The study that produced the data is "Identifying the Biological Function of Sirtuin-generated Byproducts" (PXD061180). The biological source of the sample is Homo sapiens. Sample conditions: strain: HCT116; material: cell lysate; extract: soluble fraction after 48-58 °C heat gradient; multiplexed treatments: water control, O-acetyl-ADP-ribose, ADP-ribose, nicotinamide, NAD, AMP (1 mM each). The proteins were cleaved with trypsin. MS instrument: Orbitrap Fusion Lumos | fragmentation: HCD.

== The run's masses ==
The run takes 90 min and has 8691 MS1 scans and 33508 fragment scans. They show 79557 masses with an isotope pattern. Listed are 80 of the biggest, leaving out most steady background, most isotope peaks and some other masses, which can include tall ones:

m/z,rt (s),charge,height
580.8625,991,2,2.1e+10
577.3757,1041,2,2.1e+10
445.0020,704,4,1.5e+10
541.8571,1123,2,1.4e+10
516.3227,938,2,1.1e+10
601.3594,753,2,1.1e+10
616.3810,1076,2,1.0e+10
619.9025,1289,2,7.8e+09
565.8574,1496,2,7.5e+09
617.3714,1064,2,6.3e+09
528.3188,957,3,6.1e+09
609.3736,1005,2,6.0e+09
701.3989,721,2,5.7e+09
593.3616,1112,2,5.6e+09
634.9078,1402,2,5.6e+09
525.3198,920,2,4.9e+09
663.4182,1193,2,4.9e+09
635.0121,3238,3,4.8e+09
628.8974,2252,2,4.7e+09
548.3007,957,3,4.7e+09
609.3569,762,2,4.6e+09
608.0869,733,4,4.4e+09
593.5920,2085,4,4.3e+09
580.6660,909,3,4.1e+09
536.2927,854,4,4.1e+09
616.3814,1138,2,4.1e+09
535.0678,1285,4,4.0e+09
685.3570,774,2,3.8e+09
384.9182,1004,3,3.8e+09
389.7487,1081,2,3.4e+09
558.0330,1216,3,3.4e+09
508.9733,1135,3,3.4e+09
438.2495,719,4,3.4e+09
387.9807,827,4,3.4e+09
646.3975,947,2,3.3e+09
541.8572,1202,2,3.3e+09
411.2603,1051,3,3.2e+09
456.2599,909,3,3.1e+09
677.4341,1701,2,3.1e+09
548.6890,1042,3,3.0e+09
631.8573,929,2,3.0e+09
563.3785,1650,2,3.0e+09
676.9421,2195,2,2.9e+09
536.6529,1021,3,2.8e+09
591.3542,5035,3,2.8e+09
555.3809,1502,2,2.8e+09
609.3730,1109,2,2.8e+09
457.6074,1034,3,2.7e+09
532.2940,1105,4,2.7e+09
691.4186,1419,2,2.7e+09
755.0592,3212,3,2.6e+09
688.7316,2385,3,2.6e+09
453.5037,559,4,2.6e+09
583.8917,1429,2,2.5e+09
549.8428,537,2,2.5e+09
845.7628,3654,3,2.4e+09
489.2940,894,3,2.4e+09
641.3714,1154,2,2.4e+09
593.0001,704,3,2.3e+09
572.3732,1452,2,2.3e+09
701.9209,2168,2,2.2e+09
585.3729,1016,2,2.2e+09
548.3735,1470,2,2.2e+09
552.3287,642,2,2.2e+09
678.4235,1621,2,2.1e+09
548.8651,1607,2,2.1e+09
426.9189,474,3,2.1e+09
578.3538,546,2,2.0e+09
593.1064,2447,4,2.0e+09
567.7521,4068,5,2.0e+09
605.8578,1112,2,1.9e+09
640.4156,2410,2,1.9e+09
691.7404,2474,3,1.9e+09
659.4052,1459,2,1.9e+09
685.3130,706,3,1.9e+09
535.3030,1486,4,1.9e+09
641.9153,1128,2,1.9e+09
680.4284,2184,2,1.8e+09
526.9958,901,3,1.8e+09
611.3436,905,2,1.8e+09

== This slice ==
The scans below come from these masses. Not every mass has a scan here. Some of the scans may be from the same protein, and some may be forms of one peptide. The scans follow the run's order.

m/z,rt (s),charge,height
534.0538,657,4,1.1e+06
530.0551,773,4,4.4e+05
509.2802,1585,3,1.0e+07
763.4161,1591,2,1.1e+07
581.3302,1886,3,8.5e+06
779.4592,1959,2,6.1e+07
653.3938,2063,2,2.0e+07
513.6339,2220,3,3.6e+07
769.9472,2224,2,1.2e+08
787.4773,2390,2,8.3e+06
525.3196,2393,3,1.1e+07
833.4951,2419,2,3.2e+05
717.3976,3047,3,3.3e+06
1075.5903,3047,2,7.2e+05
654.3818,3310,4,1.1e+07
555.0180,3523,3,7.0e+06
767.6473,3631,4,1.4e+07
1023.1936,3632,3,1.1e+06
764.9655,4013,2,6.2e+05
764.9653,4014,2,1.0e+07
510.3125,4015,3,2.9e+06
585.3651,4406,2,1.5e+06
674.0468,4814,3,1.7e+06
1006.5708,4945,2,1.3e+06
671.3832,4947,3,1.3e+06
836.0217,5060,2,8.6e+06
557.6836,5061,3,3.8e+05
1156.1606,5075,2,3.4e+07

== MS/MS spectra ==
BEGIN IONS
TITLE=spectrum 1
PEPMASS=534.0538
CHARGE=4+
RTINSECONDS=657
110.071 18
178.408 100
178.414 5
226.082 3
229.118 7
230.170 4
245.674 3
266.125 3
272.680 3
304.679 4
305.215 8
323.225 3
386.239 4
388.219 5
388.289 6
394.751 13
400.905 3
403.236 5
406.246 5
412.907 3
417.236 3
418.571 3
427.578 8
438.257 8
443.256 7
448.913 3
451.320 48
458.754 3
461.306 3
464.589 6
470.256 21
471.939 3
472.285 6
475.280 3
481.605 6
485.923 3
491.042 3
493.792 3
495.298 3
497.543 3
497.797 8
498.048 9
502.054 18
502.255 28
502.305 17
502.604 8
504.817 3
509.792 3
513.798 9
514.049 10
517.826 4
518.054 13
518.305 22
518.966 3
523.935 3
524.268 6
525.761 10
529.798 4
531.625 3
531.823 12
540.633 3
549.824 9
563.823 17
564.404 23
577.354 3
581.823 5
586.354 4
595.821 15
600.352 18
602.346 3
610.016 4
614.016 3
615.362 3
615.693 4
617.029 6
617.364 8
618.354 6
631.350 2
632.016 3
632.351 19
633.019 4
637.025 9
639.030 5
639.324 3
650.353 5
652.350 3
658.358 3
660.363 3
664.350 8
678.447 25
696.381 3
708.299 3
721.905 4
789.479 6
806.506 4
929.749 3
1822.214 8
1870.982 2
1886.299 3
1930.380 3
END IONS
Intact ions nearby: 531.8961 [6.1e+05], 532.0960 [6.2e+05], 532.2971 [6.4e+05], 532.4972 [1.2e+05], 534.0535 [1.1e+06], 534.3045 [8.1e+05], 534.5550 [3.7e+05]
Peak labels: 451.32 y1, 564.40 y2, 678.45 y3, 806.51 y4, 472.29 y5++, 577.35 y7++, 304.68 b2++, 417.24 b4++, 595.82 b7++, 664.35 b8++, 485.92 b9+++, 523.94 b10+++, 789.48 y4-NH3, 518.05 parent-CH4SO++++, 529.80 parent-NH3++++, 110.07 imm. H, 305.22 whole tag, 518.31 parent-CH4SO++++ M+1
Top candidate: [+304.2071]-M[+15.9949]RPQM[+15.9949]PIHQNLK[+304.2071] [confident, 99%]
Source protein: Phosphatidylinositol-3-phosphate phosphatase MTMR1 (MTMR1, Q13613)

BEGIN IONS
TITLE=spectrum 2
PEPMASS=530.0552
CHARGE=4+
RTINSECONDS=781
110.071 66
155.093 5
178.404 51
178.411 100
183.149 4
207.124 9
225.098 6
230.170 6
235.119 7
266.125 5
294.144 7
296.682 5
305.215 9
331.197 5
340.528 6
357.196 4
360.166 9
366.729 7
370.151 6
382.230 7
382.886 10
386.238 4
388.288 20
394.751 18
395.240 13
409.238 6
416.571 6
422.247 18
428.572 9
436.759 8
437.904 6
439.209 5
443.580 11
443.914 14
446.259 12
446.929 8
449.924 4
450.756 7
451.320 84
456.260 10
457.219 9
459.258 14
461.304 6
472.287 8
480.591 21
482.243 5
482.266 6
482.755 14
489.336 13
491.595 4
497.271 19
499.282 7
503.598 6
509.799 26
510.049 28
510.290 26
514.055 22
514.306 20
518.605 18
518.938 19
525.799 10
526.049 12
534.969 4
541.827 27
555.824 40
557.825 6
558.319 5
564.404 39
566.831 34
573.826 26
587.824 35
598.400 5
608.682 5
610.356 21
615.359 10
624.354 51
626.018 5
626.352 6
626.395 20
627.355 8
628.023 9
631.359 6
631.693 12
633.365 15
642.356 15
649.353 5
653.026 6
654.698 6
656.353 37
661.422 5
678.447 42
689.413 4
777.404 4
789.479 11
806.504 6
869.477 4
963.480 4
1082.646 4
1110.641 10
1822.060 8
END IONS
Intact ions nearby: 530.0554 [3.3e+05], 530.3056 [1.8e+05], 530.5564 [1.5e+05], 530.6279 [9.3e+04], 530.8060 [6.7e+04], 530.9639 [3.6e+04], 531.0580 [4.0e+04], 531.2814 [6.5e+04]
Against scan 1, the neutral mass is about 15.99 Da lighter. Shared peaks include that scan's y1, y2, y3, y4 and y5++. Shifted by that mass, divided by the ion's charge: scan 1's b2++ to 296.68, b4++ to 409.24, b7++ to 587.82, b8++ to 656.35, b9+++ to 480.59.
Peak labels: 451.32 y1, 564.40 y2, 678.45 y3, 806.50 y4, 472.29 y5++, 296.68 b2++, 689.41 b3, 409.24 b4++, 482.76 b5++, 587.82 b7++, 656.35 b8++, 437.90 b8+++, 480.59 b9+++, 777.40 b10++, 518.61 b10+++, 789.48 y4-NH3, 395.24 y4-NH3++, 642.36 y8-NH3++, 1110.64 b7-CH4SO, 514.06 parent-CH4SO++++, 525.80 parent-NH3++++, 110.07 imm. H, 305.22 whole tag, 514.31 parent-CH4SO++++ M+1, 518.94 b10+++ M+1, 526.05 parent-NH3++++ M+1
Top candidate: [+304.2071]-MRPQM[+15.9949]PIHQNLK[+304.2071] [confident, 98%]
Source protein: Phosphatidylinositol-3-phosphate phosphatase MTMR1 (MTMR1, Q13613)

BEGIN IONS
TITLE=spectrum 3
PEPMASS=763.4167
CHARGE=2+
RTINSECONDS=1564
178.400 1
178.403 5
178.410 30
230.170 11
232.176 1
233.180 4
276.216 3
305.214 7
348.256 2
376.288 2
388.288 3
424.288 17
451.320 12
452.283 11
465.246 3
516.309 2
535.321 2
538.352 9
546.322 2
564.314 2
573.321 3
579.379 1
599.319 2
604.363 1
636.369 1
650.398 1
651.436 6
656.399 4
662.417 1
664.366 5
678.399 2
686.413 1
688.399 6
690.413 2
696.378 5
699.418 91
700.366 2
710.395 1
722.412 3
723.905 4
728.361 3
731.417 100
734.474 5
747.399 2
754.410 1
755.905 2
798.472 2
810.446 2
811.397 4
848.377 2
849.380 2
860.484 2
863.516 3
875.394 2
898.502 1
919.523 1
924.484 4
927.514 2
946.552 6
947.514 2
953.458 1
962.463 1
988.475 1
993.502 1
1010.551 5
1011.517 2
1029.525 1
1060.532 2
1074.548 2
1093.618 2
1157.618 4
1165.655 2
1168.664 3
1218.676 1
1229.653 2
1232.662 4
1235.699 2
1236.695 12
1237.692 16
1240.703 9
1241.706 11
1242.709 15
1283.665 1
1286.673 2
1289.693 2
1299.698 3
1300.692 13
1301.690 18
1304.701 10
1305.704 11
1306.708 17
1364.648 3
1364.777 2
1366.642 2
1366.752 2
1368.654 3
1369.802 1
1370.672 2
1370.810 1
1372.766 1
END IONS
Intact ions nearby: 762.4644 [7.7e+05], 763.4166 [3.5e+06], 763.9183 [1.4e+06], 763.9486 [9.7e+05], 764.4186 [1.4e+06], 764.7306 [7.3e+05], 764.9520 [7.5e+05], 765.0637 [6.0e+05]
Peak labels: 451.32 y1, 538.35 y2, 651.44 y3, 798.47 y4, 927.51 y5, 1074.55 y6, 452.28 b1, 599.32 b2, 728.36 b3, 875.39 b4, 988.48 b5, 734.47 y4-CH4SO, 863.52 y5-CH4SO, 1010.55 y6-CH4SO, 535.32 b2-CH4SO, 664.37 b3-CH4SO, 811.40 b4-CH4SO, 924.48 b5-CH4SO, 1011.52 b6-CH4SO, 424.29 a1, 700.37 a3, 731.42 parent-CH4SO++, 754.41 parent-H2O++, 305.21 whole tag
Top candidate: [+304.2071]-FM[+15.9949]EM[+15.9949]LSK[+304.2071] [probable, 90%]
Source protein: AP-1 complex subunit beta-1 (AP1B1, Q10567)

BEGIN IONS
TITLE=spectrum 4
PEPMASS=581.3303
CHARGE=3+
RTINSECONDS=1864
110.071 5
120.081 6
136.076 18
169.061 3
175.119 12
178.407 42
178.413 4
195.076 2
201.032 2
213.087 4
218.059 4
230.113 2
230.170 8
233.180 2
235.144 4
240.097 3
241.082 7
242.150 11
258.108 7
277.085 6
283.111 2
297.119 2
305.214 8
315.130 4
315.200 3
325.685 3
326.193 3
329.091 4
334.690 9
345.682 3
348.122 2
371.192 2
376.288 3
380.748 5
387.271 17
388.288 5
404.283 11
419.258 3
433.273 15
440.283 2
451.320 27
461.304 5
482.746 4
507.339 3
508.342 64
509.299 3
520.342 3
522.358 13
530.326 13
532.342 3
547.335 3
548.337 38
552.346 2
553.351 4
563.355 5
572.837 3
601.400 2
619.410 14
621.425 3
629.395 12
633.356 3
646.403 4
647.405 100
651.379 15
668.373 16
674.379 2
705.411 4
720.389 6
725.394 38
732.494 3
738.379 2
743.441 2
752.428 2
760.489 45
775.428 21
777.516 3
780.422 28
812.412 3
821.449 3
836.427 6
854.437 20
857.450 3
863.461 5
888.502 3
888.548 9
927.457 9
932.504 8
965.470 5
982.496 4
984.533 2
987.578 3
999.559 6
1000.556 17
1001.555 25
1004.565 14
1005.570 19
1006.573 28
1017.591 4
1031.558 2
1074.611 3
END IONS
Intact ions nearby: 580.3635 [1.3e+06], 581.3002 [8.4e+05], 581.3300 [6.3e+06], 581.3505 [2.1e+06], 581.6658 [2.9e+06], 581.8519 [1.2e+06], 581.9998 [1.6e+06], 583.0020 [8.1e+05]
Peak labels: 451.32 y1, 508.34 y2, 668.37 y3, 334.69 y3++, 725.39 y4, 854.44 y5, 982.50 y6, 404.28 b1, 461.30 b2, 548.34 b3, 647.41 b4, 760.49 b5, 888.55 b6, 1017.59 b7, 1074.61 b8, 836.43 y5-H2O, 965.47 y6-NH3, 482.75 y6-H2O++, 530.33 b3-H2O, 629.40 b4-H2O, 1000.56 b7-NH3, 376.29 a1, 520.34 a3, 619.41 a4, 732.49 a5, 218.06 int. GC[+57.0215], 230.11 int. QE-CO, 240.10 int. QE-H2O, 242.15 int. LQ, 258.11 int. QE, 297.12 int. QEG-H2O, 315.13 int. QEG, 371.19 int. LQE, 305.21 whole tag
Top candidate: [+304.2071]-VGSVLQEGC[+57.0215]GK[+304.2071] [confident, 99%]
Source protein: Succinate dehydrogenase [ubiquinone] flavoprotein subunit, mitochondrial (SDHA, P31040)

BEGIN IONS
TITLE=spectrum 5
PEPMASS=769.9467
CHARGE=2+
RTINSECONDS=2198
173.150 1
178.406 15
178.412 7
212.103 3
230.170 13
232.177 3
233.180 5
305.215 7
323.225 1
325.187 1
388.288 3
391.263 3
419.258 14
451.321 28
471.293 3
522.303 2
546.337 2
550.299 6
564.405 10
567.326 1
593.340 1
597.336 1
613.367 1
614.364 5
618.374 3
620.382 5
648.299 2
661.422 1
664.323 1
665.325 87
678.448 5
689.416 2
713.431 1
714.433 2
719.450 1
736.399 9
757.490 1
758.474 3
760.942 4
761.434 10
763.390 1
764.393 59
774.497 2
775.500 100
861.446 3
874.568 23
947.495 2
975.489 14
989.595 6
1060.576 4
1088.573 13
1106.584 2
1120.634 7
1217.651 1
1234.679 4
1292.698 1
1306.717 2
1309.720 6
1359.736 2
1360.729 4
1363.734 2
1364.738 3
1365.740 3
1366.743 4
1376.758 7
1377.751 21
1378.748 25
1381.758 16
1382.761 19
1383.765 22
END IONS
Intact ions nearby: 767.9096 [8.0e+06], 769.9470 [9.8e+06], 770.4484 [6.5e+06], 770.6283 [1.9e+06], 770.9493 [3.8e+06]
Peak labels: 451.32 y1, 564.41 y2, 678.45 y3, 775.50 y4, 874.57 y5, 989.60 y6, 1120.63 y7, 419.26 b1, 550.30 b2, 665.33 b3, 764.39 b4, 861.45 b5, 975.49 b6, 1088.57 b7, 661.42 y3-NH3, 757.49 y4-H2O, 758.47 y4-NH3, 648.30 b3-NH3, 391.26 a1, 522.30 a2, 736.40 a4, 947.50 a6, 1060.58 a7, 760.94 parent-H2O++, 761.43 parent-NH3++, 212.10 int. PN, 325.19 int. PNI, 305.22 whole tag
Top candidate: [+304.2071]-NMDVPNIK[+304.2071] [confident, 99%]
Source protein: Eukaryotic translation initiation factor 5A-1 (EIF5A, P63241) (or a close relative)

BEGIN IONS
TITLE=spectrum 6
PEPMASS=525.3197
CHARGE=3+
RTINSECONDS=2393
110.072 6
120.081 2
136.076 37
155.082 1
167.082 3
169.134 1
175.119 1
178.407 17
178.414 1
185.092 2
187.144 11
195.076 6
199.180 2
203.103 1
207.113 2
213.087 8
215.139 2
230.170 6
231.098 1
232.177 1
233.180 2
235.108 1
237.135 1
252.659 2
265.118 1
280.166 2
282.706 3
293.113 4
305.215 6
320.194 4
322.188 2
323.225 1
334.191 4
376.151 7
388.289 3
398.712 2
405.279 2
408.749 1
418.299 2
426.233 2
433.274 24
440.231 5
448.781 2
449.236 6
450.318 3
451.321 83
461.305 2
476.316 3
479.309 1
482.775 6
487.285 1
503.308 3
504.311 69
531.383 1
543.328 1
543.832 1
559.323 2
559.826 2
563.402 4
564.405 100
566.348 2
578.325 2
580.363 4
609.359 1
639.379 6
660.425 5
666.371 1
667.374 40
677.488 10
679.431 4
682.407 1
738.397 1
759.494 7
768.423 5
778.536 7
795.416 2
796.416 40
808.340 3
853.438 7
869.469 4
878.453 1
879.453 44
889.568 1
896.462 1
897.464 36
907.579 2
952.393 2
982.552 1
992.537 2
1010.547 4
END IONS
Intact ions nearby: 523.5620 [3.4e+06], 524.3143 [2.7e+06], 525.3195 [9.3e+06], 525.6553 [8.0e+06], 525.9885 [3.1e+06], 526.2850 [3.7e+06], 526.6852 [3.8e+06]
Peak labels: 451.32 y1, 564.41 y2, 282.71 y2++, 677.49 y3, 778.54 y4, 907.58 y5, 433.27 b1, 504.31 b2, 667.37 b3, 796.42 b4, 897.46 b5, 1010.55 b6, 889.57 y5-H2O, 487.29 b2-NH3, 879.45 b5-H2O, 992.54 b6-H2O, 405.28 a1, 476.32 a2, 639.38 a3, 768.42 a4, 869.47 a5, 982.55 a6, 187.14 int. TI-CO, 203.10 int. ET-CO, 207.11 int. AY-CO, 213.09 int. ET-H2O, 215.14 int. TI, 231.10 int. ET, 235.11 int. AY, 265.12 int. YE-CO, 293.11 int. YE, 136.08 imm. Y, 305.22 whole tag
Top candidate: [+304.2071]-QAYETILK[+304.2071] [confident, 99%]
Source protein: AP-1 complex subunit beta-1 (AP1B1, Q10567)

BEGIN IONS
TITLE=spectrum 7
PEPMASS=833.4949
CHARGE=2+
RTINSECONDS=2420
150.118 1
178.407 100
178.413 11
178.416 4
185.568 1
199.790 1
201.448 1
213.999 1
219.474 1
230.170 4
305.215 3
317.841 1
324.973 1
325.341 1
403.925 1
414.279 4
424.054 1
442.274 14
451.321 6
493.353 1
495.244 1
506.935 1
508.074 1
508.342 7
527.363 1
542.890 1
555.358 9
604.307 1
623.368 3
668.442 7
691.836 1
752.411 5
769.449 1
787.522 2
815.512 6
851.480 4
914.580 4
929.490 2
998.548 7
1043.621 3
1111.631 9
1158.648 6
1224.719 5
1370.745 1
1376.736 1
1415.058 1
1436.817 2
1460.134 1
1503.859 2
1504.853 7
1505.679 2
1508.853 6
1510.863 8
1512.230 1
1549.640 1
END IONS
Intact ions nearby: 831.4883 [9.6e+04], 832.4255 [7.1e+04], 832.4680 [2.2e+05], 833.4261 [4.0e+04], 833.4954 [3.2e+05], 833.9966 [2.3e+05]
Peak labels: 451.32 y1, 508.34 y2, 623.37 y3, 752.41 y4, 851.48 y5, 998.55 y6, 1111.63 y7, 1224.72 y8, 442.27 b1, 555.36 b2, 668.44 b3, 815.51 b4, 914.58 b5, 1043.62 b6, 1158.65 b7, 414.28 a1, 527.36 a2, 305.22 whole tag
Top candidate: [+304.2071]-HILFVEDGK[+304.2071] [confident, 99%]
Source protein: AP-1 complex subunit beta-1 (AP1B1, Q10567)

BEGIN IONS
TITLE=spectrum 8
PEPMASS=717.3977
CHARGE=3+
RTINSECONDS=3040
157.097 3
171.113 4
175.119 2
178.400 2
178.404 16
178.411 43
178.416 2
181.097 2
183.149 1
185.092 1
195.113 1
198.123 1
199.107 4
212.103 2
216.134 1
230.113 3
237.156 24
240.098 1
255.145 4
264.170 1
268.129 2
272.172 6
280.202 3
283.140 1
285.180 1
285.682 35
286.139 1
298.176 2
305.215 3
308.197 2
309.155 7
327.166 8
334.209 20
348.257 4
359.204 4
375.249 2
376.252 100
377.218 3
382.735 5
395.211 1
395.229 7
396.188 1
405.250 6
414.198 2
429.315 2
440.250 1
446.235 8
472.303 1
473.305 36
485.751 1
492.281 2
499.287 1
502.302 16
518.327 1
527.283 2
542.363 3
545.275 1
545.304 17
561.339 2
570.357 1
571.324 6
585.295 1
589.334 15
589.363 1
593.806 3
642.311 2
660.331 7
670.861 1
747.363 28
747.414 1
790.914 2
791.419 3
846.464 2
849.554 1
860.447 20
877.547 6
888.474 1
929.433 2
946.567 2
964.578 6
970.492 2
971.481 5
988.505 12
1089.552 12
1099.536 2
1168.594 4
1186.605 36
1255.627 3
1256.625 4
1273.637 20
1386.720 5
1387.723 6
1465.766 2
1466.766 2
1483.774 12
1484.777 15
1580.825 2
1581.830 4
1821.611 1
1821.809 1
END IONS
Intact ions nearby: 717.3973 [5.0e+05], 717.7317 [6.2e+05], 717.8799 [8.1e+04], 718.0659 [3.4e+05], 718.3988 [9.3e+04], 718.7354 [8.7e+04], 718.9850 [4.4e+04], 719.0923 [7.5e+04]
Peak labels: 175.12 y1, 272.17 y2, 359.20 y3, 446.24 y4, 545.30 y5, 660.33 y6, 747.36 y7, 860.45 y8, 988.51 y9, 1089.55 y10, 545.28 y10++, 1186.61 y11, 593.81 y11++, 1273.64 y12, 1386.72 y13, 1483.77 y14, 1580.83 y15, 790.91 y15++, 376.25 b1, 473.31 b2, 570.36 b3, 877.55 b6, 964.58 b7, 255.15 y2-NH3, 970.49 y9-H2O, 971.48 y9-NH3, 485.75 y9-H2O++, 1168.59 y11-H2O, 585.30 y11-NH3++, 1255.63 y12-H2O, 1465.77 y14-H2O, 946.57 b7-H2O, 348.26 a1, 542.36 a3, 849.55 a6, 157.10 int. SP-CO, 171.11 int. PT-CO, 181.10 int. PT-H2O, 185.09 int. SP, 195.11 int. PP, 199.11 int. PT, 212.10 int. TQ-H2O, 230.11 int. TQ, 268.13 int. SPT-H2O, 286.14 int. SPT, 298.18 int. PIS, 308.20 int. PPI, 309.16 int. PTQ-H2O, 327.17 int. PTQ, 395.23 int. PPIS, 405.25 int. PPPI, 414.20 int. SPTQ, 440.25 int. PTQL, 492.28 int. PPPIS, 502.30 int. PPPPI, 527.28 int. PTQLS, 589.33 int. PPPPIS, 642.31 int. PTQLSD, 305.22 whole tag, 791.42 y15++ M+1, 1256.63 y12-H2O M+1, 1387.72 y13 M+1, 1466.77 y14-H2O M+1, 1484.78 y14 M+1, 1581.83 y15 M+1
Top candidate: [+304.2071]-APPPPISPTQLSDVSSPR [confident, 99%]
Source protein: Ankycorbin (RAI14, Q9P0K7)

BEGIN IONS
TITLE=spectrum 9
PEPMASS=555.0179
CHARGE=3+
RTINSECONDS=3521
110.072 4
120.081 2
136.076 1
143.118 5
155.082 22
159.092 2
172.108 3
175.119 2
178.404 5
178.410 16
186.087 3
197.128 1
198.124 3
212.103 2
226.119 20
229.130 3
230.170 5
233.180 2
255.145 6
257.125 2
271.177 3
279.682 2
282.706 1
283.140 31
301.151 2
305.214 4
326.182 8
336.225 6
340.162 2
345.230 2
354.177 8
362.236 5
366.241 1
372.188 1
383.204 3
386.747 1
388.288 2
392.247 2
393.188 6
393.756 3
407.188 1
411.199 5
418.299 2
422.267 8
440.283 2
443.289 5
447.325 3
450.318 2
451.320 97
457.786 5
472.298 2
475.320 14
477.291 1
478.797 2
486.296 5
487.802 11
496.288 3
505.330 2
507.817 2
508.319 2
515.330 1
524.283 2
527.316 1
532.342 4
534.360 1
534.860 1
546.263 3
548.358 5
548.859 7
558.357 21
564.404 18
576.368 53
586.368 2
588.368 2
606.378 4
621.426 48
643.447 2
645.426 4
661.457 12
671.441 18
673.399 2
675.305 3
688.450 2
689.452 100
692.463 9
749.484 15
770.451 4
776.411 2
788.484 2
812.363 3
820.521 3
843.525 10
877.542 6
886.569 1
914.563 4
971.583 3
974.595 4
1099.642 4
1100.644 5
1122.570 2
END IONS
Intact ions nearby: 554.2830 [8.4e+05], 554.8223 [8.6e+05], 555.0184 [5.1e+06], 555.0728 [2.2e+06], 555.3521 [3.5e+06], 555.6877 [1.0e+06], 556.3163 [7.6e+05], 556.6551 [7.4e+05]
Peak labels: 451.32 y1, 564.40 y2, 282.71 y2++, 621.43 y3, 692.46 y4, 749.48 y5, 820.52 y6, 877.54 y7, 974.60 y8, 487.80 y8++, 362.24 b1, 475.32 b2, 576.37 b3, 689.45 b4, 843.53 b6, 914.56 b7, 971.58 b8, 1099.64 b10, 558.36 b3-H2O, 671.44 b4-H2O, 447.33 a2, 661.46 a4, 886.57 a7, 155.08 int. PG, 186.09 int. GAG, 226.12 int. PGA, 257.13 int. GAGA, 283.14 int. PGAG, 354.18 int. PGAGA, 411.20 int. PGAGAG, 305.21 whole tag, 1100.64 b10 M+1
Top candidate: [+304.2071]-GLTLPGAGAGIK[+304.2071] [confident, 99%]
Source protein: Sodium- and chloride-dependent taurine transporter (SLC6A6, P31641)

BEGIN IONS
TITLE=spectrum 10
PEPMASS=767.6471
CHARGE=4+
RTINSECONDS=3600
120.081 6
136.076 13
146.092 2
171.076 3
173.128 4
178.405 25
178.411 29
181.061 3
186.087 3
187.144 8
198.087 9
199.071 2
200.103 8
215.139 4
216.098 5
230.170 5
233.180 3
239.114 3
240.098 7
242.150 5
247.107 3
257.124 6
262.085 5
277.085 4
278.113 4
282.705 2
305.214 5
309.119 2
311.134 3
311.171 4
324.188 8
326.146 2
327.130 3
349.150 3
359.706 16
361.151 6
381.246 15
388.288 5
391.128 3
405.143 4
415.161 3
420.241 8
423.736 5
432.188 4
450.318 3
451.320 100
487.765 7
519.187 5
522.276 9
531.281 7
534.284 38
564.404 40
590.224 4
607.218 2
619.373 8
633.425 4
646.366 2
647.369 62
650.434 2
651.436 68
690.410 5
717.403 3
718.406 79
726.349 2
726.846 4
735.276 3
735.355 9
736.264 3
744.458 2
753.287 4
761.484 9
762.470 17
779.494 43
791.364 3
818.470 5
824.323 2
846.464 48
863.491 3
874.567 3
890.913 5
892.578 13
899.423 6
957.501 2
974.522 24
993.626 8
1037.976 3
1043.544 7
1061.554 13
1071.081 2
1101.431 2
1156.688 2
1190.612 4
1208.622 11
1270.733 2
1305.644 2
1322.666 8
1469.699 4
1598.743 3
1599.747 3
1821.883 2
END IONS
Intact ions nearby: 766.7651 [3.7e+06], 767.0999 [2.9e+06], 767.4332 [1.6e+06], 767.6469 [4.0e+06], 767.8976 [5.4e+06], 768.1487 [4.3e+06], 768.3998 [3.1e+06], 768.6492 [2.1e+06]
Peak labels: 451.32 y1, 564.40 y2, 282.71 y2++, 651.44 y3, 779.49 y4, 892.58 y5, 993.63 y6, 1156.69 y7, 1270.73 y8, 420.24 b1, 534.28 b2, 647.37 b3, 718.41 b4, 846.46 b5, 974.52 b6, 1061.55 b7, 1208.62 b8, 1322.67 b9, 1469.70 b10, 1598.74 b11, 633.43 y3-H2O, 761.48 y4-H2O, 762.47 y4-NH3, 381.25 y4-H2O++, 874.57 y5-H2O, 957.50 b6-NH3, 1043.54 b7-H2O, 1190.61 b8-H2O, 1305.64 b9-NH3, 619.37 a3, 690.41 a4, 818.47 a5, 186.09 int. AN, 187.14 int. TI-CO, 198.09 int. QS-H2O, 200.10 int. AQ, 215.14 int. TI, 216.10 int. QS, 242.15 int. IQ, 257.12 int. QQ, 262.09 int. NM[+15.9949], 277.09 int. M[+15.9949]E, 278.11 int. NY, 349.15 int. SFN, 391.13 int. NM[+15.9949]E, 405.14 int. M[+15.9949]EQ, 519.19 int. NM[+15.9949]EQ, 120.08 imm. F, 136.08 imm. Y, 305.21 whole tag, 1599.75 b11 M+1
Top candidate: [+304.2071]-DNLAQQSFNM[+15.9949]EQANYTIQSLK[+304.2071] [confident, 99%]
Source protein: Charged multivesicular body protein 5 (CHMP5, Q9NZZ3)

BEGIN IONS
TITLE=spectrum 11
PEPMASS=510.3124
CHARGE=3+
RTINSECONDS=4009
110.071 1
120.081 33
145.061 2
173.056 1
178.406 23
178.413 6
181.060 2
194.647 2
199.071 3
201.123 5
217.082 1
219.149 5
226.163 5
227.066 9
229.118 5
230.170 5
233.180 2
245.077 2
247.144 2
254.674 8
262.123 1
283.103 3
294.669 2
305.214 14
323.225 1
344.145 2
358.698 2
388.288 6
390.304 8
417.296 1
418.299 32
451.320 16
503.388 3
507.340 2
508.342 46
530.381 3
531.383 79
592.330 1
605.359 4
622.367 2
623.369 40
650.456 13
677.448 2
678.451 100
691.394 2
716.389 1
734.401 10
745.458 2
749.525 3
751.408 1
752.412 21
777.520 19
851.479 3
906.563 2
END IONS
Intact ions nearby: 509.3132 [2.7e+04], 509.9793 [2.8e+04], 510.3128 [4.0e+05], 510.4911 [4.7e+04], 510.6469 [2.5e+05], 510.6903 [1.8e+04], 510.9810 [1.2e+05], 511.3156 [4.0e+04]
Compared with scan 7, the neutral mass is about 137.06 Da lighter. Shared peaks include scan 7's y1, y2, y3, y4 and y5. Shifted by that mass: scan 7's b2 to 418.30 (b1 here), b3 to 531.38 (b2 here), b4 to 678.45 (b3 here), b5 to 777.52 (b4 here), b6 to 906.56 (b5 here).
Peak labels: 451.32 y1, 226.16 y1++, 508.34 y2, 254.67 y2++, 623.37 y3, 752.41 y4, 851.48 y5, 418.30 b1, 531.38 b2, 678.45 b3, 777.52 b4, 906.56 b5, 605.36 y3-H2O, 734.40 y4-H2O, 390.30 a1, 503.39 a2, 650.46 a3, 749.53 a4, 145.06 int. DG-CO, 173.06 int. DG, 201.12 int. VE-CO, 217.08 int. ED-CO, 219.15 int. FV-CO, 227.07 int. ED-H2O, 229.12 int. VE, 245.08 int. ED, 247.14 int. FV, 344.15 int. VED, 120.08 imm. F, 305.21 whole tag
Top candidate: [+304.2071]-ILFVEDGK[+304.2071] [confident, 99%]
Source protein: AP-1 complex subunit beta-1 (AP1B1, Q10567)

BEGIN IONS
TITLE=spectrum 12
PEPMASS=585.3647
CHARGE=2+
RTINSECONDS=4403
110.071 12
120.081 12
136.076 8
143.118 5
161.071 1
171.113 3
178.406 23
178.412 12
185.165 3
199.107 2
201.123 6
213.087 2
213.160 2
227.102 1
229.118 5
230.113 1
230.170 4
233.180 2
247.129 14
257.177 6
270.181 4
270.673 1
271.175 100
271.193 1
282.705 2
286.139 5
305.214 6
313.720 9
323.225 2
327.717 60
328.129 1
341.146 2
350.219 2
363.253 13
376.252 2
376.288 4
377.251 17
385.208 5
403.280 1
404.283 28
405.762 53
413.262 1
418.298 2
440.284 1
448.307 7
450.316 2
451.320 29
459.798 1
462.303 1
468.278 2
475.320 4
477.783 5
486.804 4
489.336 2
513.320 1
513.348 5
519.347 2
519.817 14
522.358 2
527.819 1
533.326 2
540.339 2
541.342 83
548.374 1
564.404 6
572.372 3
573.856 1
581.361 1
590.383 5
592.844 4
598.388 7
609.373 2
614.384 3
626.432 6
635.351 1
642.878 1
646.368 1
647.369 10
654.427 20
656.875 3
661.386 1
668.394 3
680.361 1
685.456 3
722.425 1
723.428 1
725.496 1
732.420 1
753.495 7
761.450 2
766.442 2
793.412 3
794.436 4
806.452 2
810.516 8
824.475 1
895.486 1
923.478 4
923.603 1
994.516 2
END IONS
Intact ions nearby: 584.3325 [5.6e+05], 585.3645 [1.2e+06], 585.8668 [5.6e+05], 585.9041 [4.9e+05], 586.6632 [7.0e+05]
Peak labels: 247.13 y2, 766.44 y7, 404.28 b1, 541.34 b2, 654.43 b3, 753.50 b4, 377.25 b4++, 810.52 b5, 405.76 b5++, 923.60 b6, 462.30 b6++, 519.82 b7++, 229.12 y2-H2O, 376.29 a1, 513.35 a2, 626.43 a3, 725.50 a4, 270.18 int. LVG, 286.14 int. GID, 350.22 int. HLV, 385.21 int. VGID, 110.07 imm. H, 305.21 whole tag
Top candidate: [+304.2071]-VHLVGIDI [confident, 98%]
Source protein: Eukaryotic translation initiation factor 5A-1 (EIF5A, P63241) (or a close relative)

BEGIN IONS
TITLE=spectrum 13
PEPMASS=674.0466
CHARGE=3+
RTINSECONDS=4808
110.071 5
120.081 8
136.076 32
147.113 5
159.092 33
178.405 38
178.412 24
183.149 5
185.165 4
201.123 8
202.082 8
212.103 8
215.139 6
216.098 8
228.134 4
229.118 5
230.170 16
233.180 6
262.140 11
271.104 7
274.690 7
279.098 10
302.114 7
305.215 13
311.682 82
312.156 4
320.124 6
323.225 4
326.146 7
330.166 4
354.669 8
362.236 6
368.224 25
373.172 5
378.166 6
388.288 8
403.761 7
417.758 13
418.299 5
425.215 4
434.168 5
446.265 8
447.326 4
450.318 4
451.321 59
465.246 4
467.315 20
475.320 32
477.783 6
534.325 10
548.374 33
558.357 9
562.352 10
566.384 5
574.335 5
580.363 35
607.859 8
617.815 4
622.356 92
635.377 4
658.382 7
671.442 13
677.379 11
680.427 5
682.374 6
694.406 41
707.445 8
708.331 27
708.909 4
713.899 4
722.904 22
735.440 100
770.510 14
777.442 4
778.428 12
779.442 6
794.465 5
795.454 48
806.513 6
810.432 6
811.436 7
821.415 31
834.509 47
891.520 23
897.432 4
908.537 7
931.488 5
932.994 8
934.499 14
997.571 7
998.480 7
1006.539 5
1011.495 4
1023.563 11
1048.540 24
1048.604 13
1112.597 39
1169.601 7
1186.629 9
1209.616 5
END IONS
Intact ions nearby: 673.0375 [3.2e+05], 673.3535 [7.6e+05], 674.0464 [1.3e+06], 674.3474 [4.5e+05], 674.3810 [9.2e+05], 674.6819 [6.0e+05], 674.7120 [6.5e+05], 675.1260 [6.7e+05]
Peak labels: 451.32 y1, 580.36 y2, 694.41 y3, 795.45 y4, 908.54 y5, 1023.56 y6, 1186.63 y7, 362.24 b1, 475.32 b2, 622.36 b3, 735.44 b4, 834.51 b5, 997.57 b6, 1112.60 b7, 562.35 y2-H2O, 677.38 y3-NH3, 777.44 y4-H2O, 778.43 y4-NH3, 1006.54 y6-NH3, 1169.60 y7-NH3, 558.36 b3-CH4SO, 671.44 b4-CH4SO, 770.51 b5-CH4SO, 1048.60 b7-CH4SO, 447.33 a2, 707.45 a4, 806.51 a5, 201.12 int. DI-CO, 215.14 int. IT, 216.10 int. TN, 229.12 int. DI, 279.10 int. YD, 312.16 int. DIT-H2O, 330.17 int. DIT, 378.17 int. VYD, 136.08 imm. Y, 305.22 whole tag
Top candidate: [+304.2071]-GIM[+15.9949]LVYDITNEK[+304.2071] [confident, 99%]
Source protein: Ras-related protein Rab-8A (RAB8A, P61006) (or a close relative)

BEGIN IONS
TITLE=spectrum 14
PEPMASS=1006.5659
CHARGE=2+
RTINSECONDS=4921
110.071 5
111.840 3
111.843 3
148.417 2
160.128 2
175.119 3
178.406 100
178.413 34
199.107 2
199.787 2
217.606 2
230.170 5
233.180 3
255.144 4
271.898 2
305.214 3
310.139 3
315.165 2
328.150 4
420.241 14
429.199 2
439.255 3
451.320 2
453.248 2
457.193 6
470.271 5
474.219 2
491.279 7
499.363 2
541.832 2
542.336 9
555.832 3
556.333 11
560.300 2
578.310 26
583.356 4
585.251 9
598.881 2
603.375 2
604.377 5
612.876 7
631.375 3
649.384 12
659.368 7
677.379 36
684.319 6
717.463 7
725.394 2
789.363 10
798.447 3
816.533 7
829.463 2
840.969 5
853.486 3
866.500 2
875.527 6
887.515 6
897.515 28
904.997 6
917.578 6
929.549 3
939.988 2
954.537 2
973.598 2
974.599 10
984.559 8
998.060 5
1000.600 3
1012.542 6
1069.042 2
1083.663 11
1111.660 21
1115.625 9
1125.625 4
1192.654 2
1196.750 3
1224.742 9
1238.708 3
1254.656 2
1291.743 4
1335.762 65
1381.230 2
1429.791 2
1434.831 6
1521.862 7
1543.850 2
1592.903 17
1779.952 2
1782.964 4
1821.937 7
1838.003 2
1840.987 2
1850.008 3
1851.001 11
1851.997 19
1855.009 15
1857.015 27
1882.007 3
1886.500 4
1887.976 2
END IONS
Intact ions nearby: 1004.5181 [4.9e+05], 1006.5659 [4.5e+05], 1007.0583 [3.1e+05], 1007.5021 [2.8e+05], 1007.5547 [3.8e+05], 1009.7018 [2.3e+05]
Peak labels: 175.12 y1, 470.27 y4, 583.36 y5, 798.45 y7, 897.52 y8, 1012.54 y9, 1125.63 y10, 1238.71 y11, 1335.76 y12, 1434.83 y13, 1521.86 y14, 1592.90 y15, 420.24 b1, 491.28 b2, 578.31 b3, 677.38 b4, 887.52 b6, 1000.60 b7, 1115.63 b8, 1429.79 b11, 255.14 y2-NH3, 453.25 y4-NH3, 560.30 b3-H2O, 659.37 b4-H2O, 649.38 a4, 998.06 parent-NH3++, 315.17 int. VTN, 439.26 int. PLID, 305.21 whole tag
Top candidate: [+304.2071]-DASVPLIDVTNLPTPR [probable, 90%]
Source protein: Exocyst complex component 4 (EXOC4, Q96A65)

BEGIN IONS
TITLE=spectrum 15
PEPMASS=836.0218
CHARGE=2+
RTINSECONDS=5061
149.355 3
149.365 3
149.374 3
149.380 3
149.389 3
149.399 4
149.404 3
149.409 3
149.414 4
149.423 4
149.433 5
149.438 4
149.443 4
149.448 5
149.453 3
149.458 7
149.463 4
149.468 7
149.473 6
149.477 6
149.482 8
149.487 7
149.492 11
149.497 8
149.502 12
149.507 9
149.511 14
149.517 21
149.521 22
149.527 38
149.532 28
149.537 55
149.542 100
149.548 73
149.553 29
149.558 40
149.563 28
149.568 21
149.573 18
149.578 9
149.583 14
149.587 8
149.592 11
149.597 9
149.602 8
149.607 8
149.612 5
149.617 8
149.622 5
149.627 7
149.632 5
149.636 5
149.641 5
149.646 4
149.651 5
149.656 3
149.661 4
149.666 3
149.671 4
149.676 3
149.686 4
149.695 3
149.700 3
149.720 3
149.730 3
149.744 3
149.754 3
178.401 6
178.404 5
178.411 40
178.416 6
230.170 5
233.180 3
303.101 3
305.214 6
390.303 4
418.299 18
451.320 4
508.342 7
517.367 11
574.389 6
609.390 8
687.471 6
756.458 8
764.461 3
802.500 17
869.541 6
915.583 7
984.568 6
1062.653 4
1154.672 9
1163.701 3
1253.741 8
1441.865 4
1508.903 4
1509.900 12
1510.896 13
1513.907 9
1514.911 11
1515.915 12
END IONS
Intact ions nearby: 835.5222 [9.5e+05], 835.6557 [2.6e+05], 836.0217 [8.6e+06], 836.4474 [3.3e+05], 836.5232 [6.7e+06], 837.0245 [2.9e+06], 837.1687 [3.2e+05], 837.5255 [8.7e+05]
Peak labels: 451.32 y1, 508.34 y2, 609.39 y3, 756.46 y4, 869.54 y5, 984.57 y6, 1154.67 y8, 1253.74 y9, 418.30 b1, 517.37 b2, 574.39 b3, 687.47 b4, 802.50 b5, 915.58 b6, 1062.65 b7, 1163.70 b8, 390.30 a1, 305.21 whole tag
Top candidate: [+304.2071]-LVGIDIFTGK[+304.2071] [probable, 90%]
Source protein: Eukaryotic translation initiation factor 5A-1 (EIF5A, P63241) (or a close relative)

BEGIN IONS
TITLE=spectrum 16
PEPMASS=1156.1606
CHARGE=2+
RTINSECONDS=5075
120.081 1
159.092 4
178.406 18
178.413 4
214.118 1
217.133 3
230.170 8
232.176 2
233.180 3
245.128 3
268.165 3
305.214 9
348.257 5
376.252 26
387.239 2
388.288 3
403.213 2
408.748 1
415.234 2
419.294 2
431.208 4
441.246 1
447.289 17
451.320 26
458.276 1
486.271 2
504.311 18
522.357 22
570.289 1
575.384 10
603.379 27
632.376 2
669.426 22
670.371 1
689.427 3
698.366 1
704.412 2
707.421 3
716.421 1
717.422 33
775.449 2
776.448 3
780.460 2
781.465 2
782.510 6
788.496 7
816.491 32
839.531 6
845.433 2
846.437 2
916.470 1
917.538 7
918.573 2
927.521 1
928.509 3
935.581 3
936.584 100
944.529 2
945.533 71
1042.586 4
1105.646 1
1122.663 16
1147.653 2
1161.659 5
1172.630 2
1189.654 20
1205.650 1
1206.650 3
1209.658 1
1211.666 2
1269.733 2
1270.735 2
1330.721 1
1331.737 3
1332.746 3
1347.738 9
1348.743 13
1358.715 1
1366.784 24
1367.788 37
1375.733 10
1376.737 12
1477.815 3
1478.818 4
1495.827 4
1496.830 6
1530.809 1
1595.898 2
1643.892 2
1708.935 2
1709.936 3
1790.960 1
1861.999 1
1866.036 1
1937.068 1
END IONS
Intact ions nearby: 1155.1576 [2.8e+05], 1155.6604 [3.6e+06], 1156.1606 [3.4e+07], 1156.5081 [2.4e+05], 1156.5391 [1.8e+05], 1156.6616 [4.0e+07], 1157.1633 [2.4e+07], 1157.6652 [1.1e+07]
Peak labels: 451.32 y1, 522.36 y2, 669.43 y3, 782.51 y4, 839.53 y5, 936.58 y6, 1122.66 y7, 1269.73 y8, 1366.78 y9, 1495.83 y10, 1708.94 y12, 376.25 b1, 447.29 b2, 504.31 b3, 603.38 b4, 717.42 b5, 816.49 b6, 945.53 b7, 1042.59 b8, 1189.65 b9, 1375.73 b10, 1105.65 y7-NH3, 1477.82 y10-H2O, 927.52 b7-H2O, 928.51 b7-NH3, 1172.63 b9-NH3, 1358.72 b10-NH3, 348.26 a1, 419.29 a2, 575.38 a4, 689.43 a5, 788.50 a6, 917.54 a7, 1161.66 a9, 1347.74 a10, 1147.65 parent-NH3++, 214.12 int. VN, 217.13 int. PF-CO, 245.13 int. PF, 268.17 int. PGL, 415.23 int. PGLF, 431.21 int. PFW, 486.27 int. PGLFA, 698.37 int. PFWPGL, 120.08 imm. F, 159.09 imm. W, 305.21 whole tag, 1270.74 y8 M+1, 1348.74 a10 M+1, 1367.79 y9 M+1, 1376.74 b10 M+1, 1478.82 y10-H2O M+1, 1496.83 y10 M+1, 1709.94 y12 M+1
Top candidate: [+304.2071]-AAGVNVEPFWPGLFAK[+304.2071] [confident, 99%]
Source protein: Large ribosomal subunit protein P1 (RPLP1, P05386)

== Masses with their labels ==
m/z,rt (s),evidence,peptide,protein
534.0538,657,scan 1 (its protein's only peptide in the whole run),[+304.2071]-M[+15.9949]RPQM[+15.9949]PIHQNLK[+304.2071],MTMR1 (rests on one peptide)
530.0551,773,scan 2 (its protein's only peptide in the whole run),[+304.2071]-MRPQM[+15.9949]PIHQNLK[+304.2071],MTMR1 (rests on one peptide)
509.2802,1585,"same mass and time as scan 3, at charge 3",[+304.2071]-FM[+15.9949]EM[+15.9949]LSK[+304.2071],AP1B1
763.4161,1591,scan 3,[+304.2071]-FM[+15.9949]EM[+15.9949]LSK[+304.2071],AP1B1
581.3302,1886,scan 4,[+304.2071]-VGSVLQEGC[+57.0215]GK[+304.2071],SDHA
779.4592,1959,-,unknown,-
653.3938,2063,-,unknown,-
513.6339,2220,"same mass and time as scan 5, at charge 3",[+304.2071]-NMDVPNIK[+304.2071],EIF5A (or a close relative)
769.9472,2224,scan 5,[+304.2071]-NMDVPNIK[+304.2071],EIF5A (or a close relative)
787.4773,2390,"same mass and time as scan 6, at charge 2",[+304.2071]-QAYETILK[+304.2071],AP1B1
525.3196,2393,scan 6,[+304.2071]-QAYETILK[+304.2071],AP1B1
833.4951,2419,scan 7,[+304.2071]-HILFVEDGK[+304.2071],AP1B1
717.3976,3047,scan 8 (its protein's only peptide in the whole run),[+304.2071]-APPPPISPTQLSDVSSPR,RAI14 (rests on one peptide)
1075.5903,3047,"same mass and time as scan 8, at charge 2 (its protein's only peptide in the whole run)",[+304.2071]-APPPPISPTQLSDVSSPR,RAI14 (rests on one peptide)
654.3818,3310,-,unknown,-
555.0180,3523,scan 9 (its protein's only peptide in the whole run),[+304.2071]-GLTLPGAGAGIK[+304.2071],SLC6A6 (rests on one peptide)
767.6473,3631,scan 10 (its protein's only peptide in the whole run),[+304.2071]-DNLAQQSFNM[+15.9949]EQANYTIQSLK[+304.2071],CHMP5 (rests on one peptide)
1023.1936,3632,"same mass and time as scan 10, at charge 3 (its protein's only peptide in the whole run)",[+304.2071]-DNLAQQSFNM[+15.9949]EQANYTIQSLK[+304.2071],CHMP5 (rests on one peptide)
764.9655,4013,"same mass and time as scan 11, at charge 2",[+304.2071]-ILFVEDGK[+304.2071],AP1B1
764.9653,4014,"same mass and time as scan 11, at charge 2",[+304.2071]-ILFVEDGK[+304.2071],AP1B1
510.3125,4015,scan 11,[+304.2071]-ILFVEDGK[+304.2071],AP1B1
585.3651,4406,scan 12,[+304.2071]-VHLVGIDI,EIF5A (or a close relative)
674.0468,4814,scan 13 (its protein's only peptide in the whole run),[+304.2071]-GIM[+15.9949]LVYDITNEK[+304.2071],RAB8A (or a close relative) (rests on one peptide)
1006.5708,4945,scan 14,[+304.2071]-DASVPLIDVTNLPTPR,EXOC4
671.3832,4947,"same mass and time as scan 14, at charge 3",[+304.2071]-DASVPLIDVTNLPTPR,EXOC4
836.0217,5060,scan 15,[+304.2071]-LVGIDIFTGK[+304.2071],EIF5A (or a close relative)
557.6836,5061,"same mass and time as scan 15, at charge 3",[+304.2071]-LVGIDIFTGK[+304.2071],EIF5A (or a close relative)
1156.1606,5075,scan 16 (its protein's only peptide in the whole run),[+304.2071]-AAGVNVEPFWPGLFAK[+304.2071],RPLP1 (rests on one peptide)

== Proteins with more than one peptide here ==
- Scans 3, 6, 7 and 11: 4 peptides of AP-1 complex subunit beta-1 (AP1B1, Q10567). These scans cover residues 266-272, 832-840 and 941-948 of its 949 residues.
- Scans 5, 12 and 15: 3 peptides of Eukaryotic translation initiation factor 5A-1 (EIF5A, P63241). These scans cover residues 56-67 and 78-85 of its 154 residues. Each could also come from a close relative.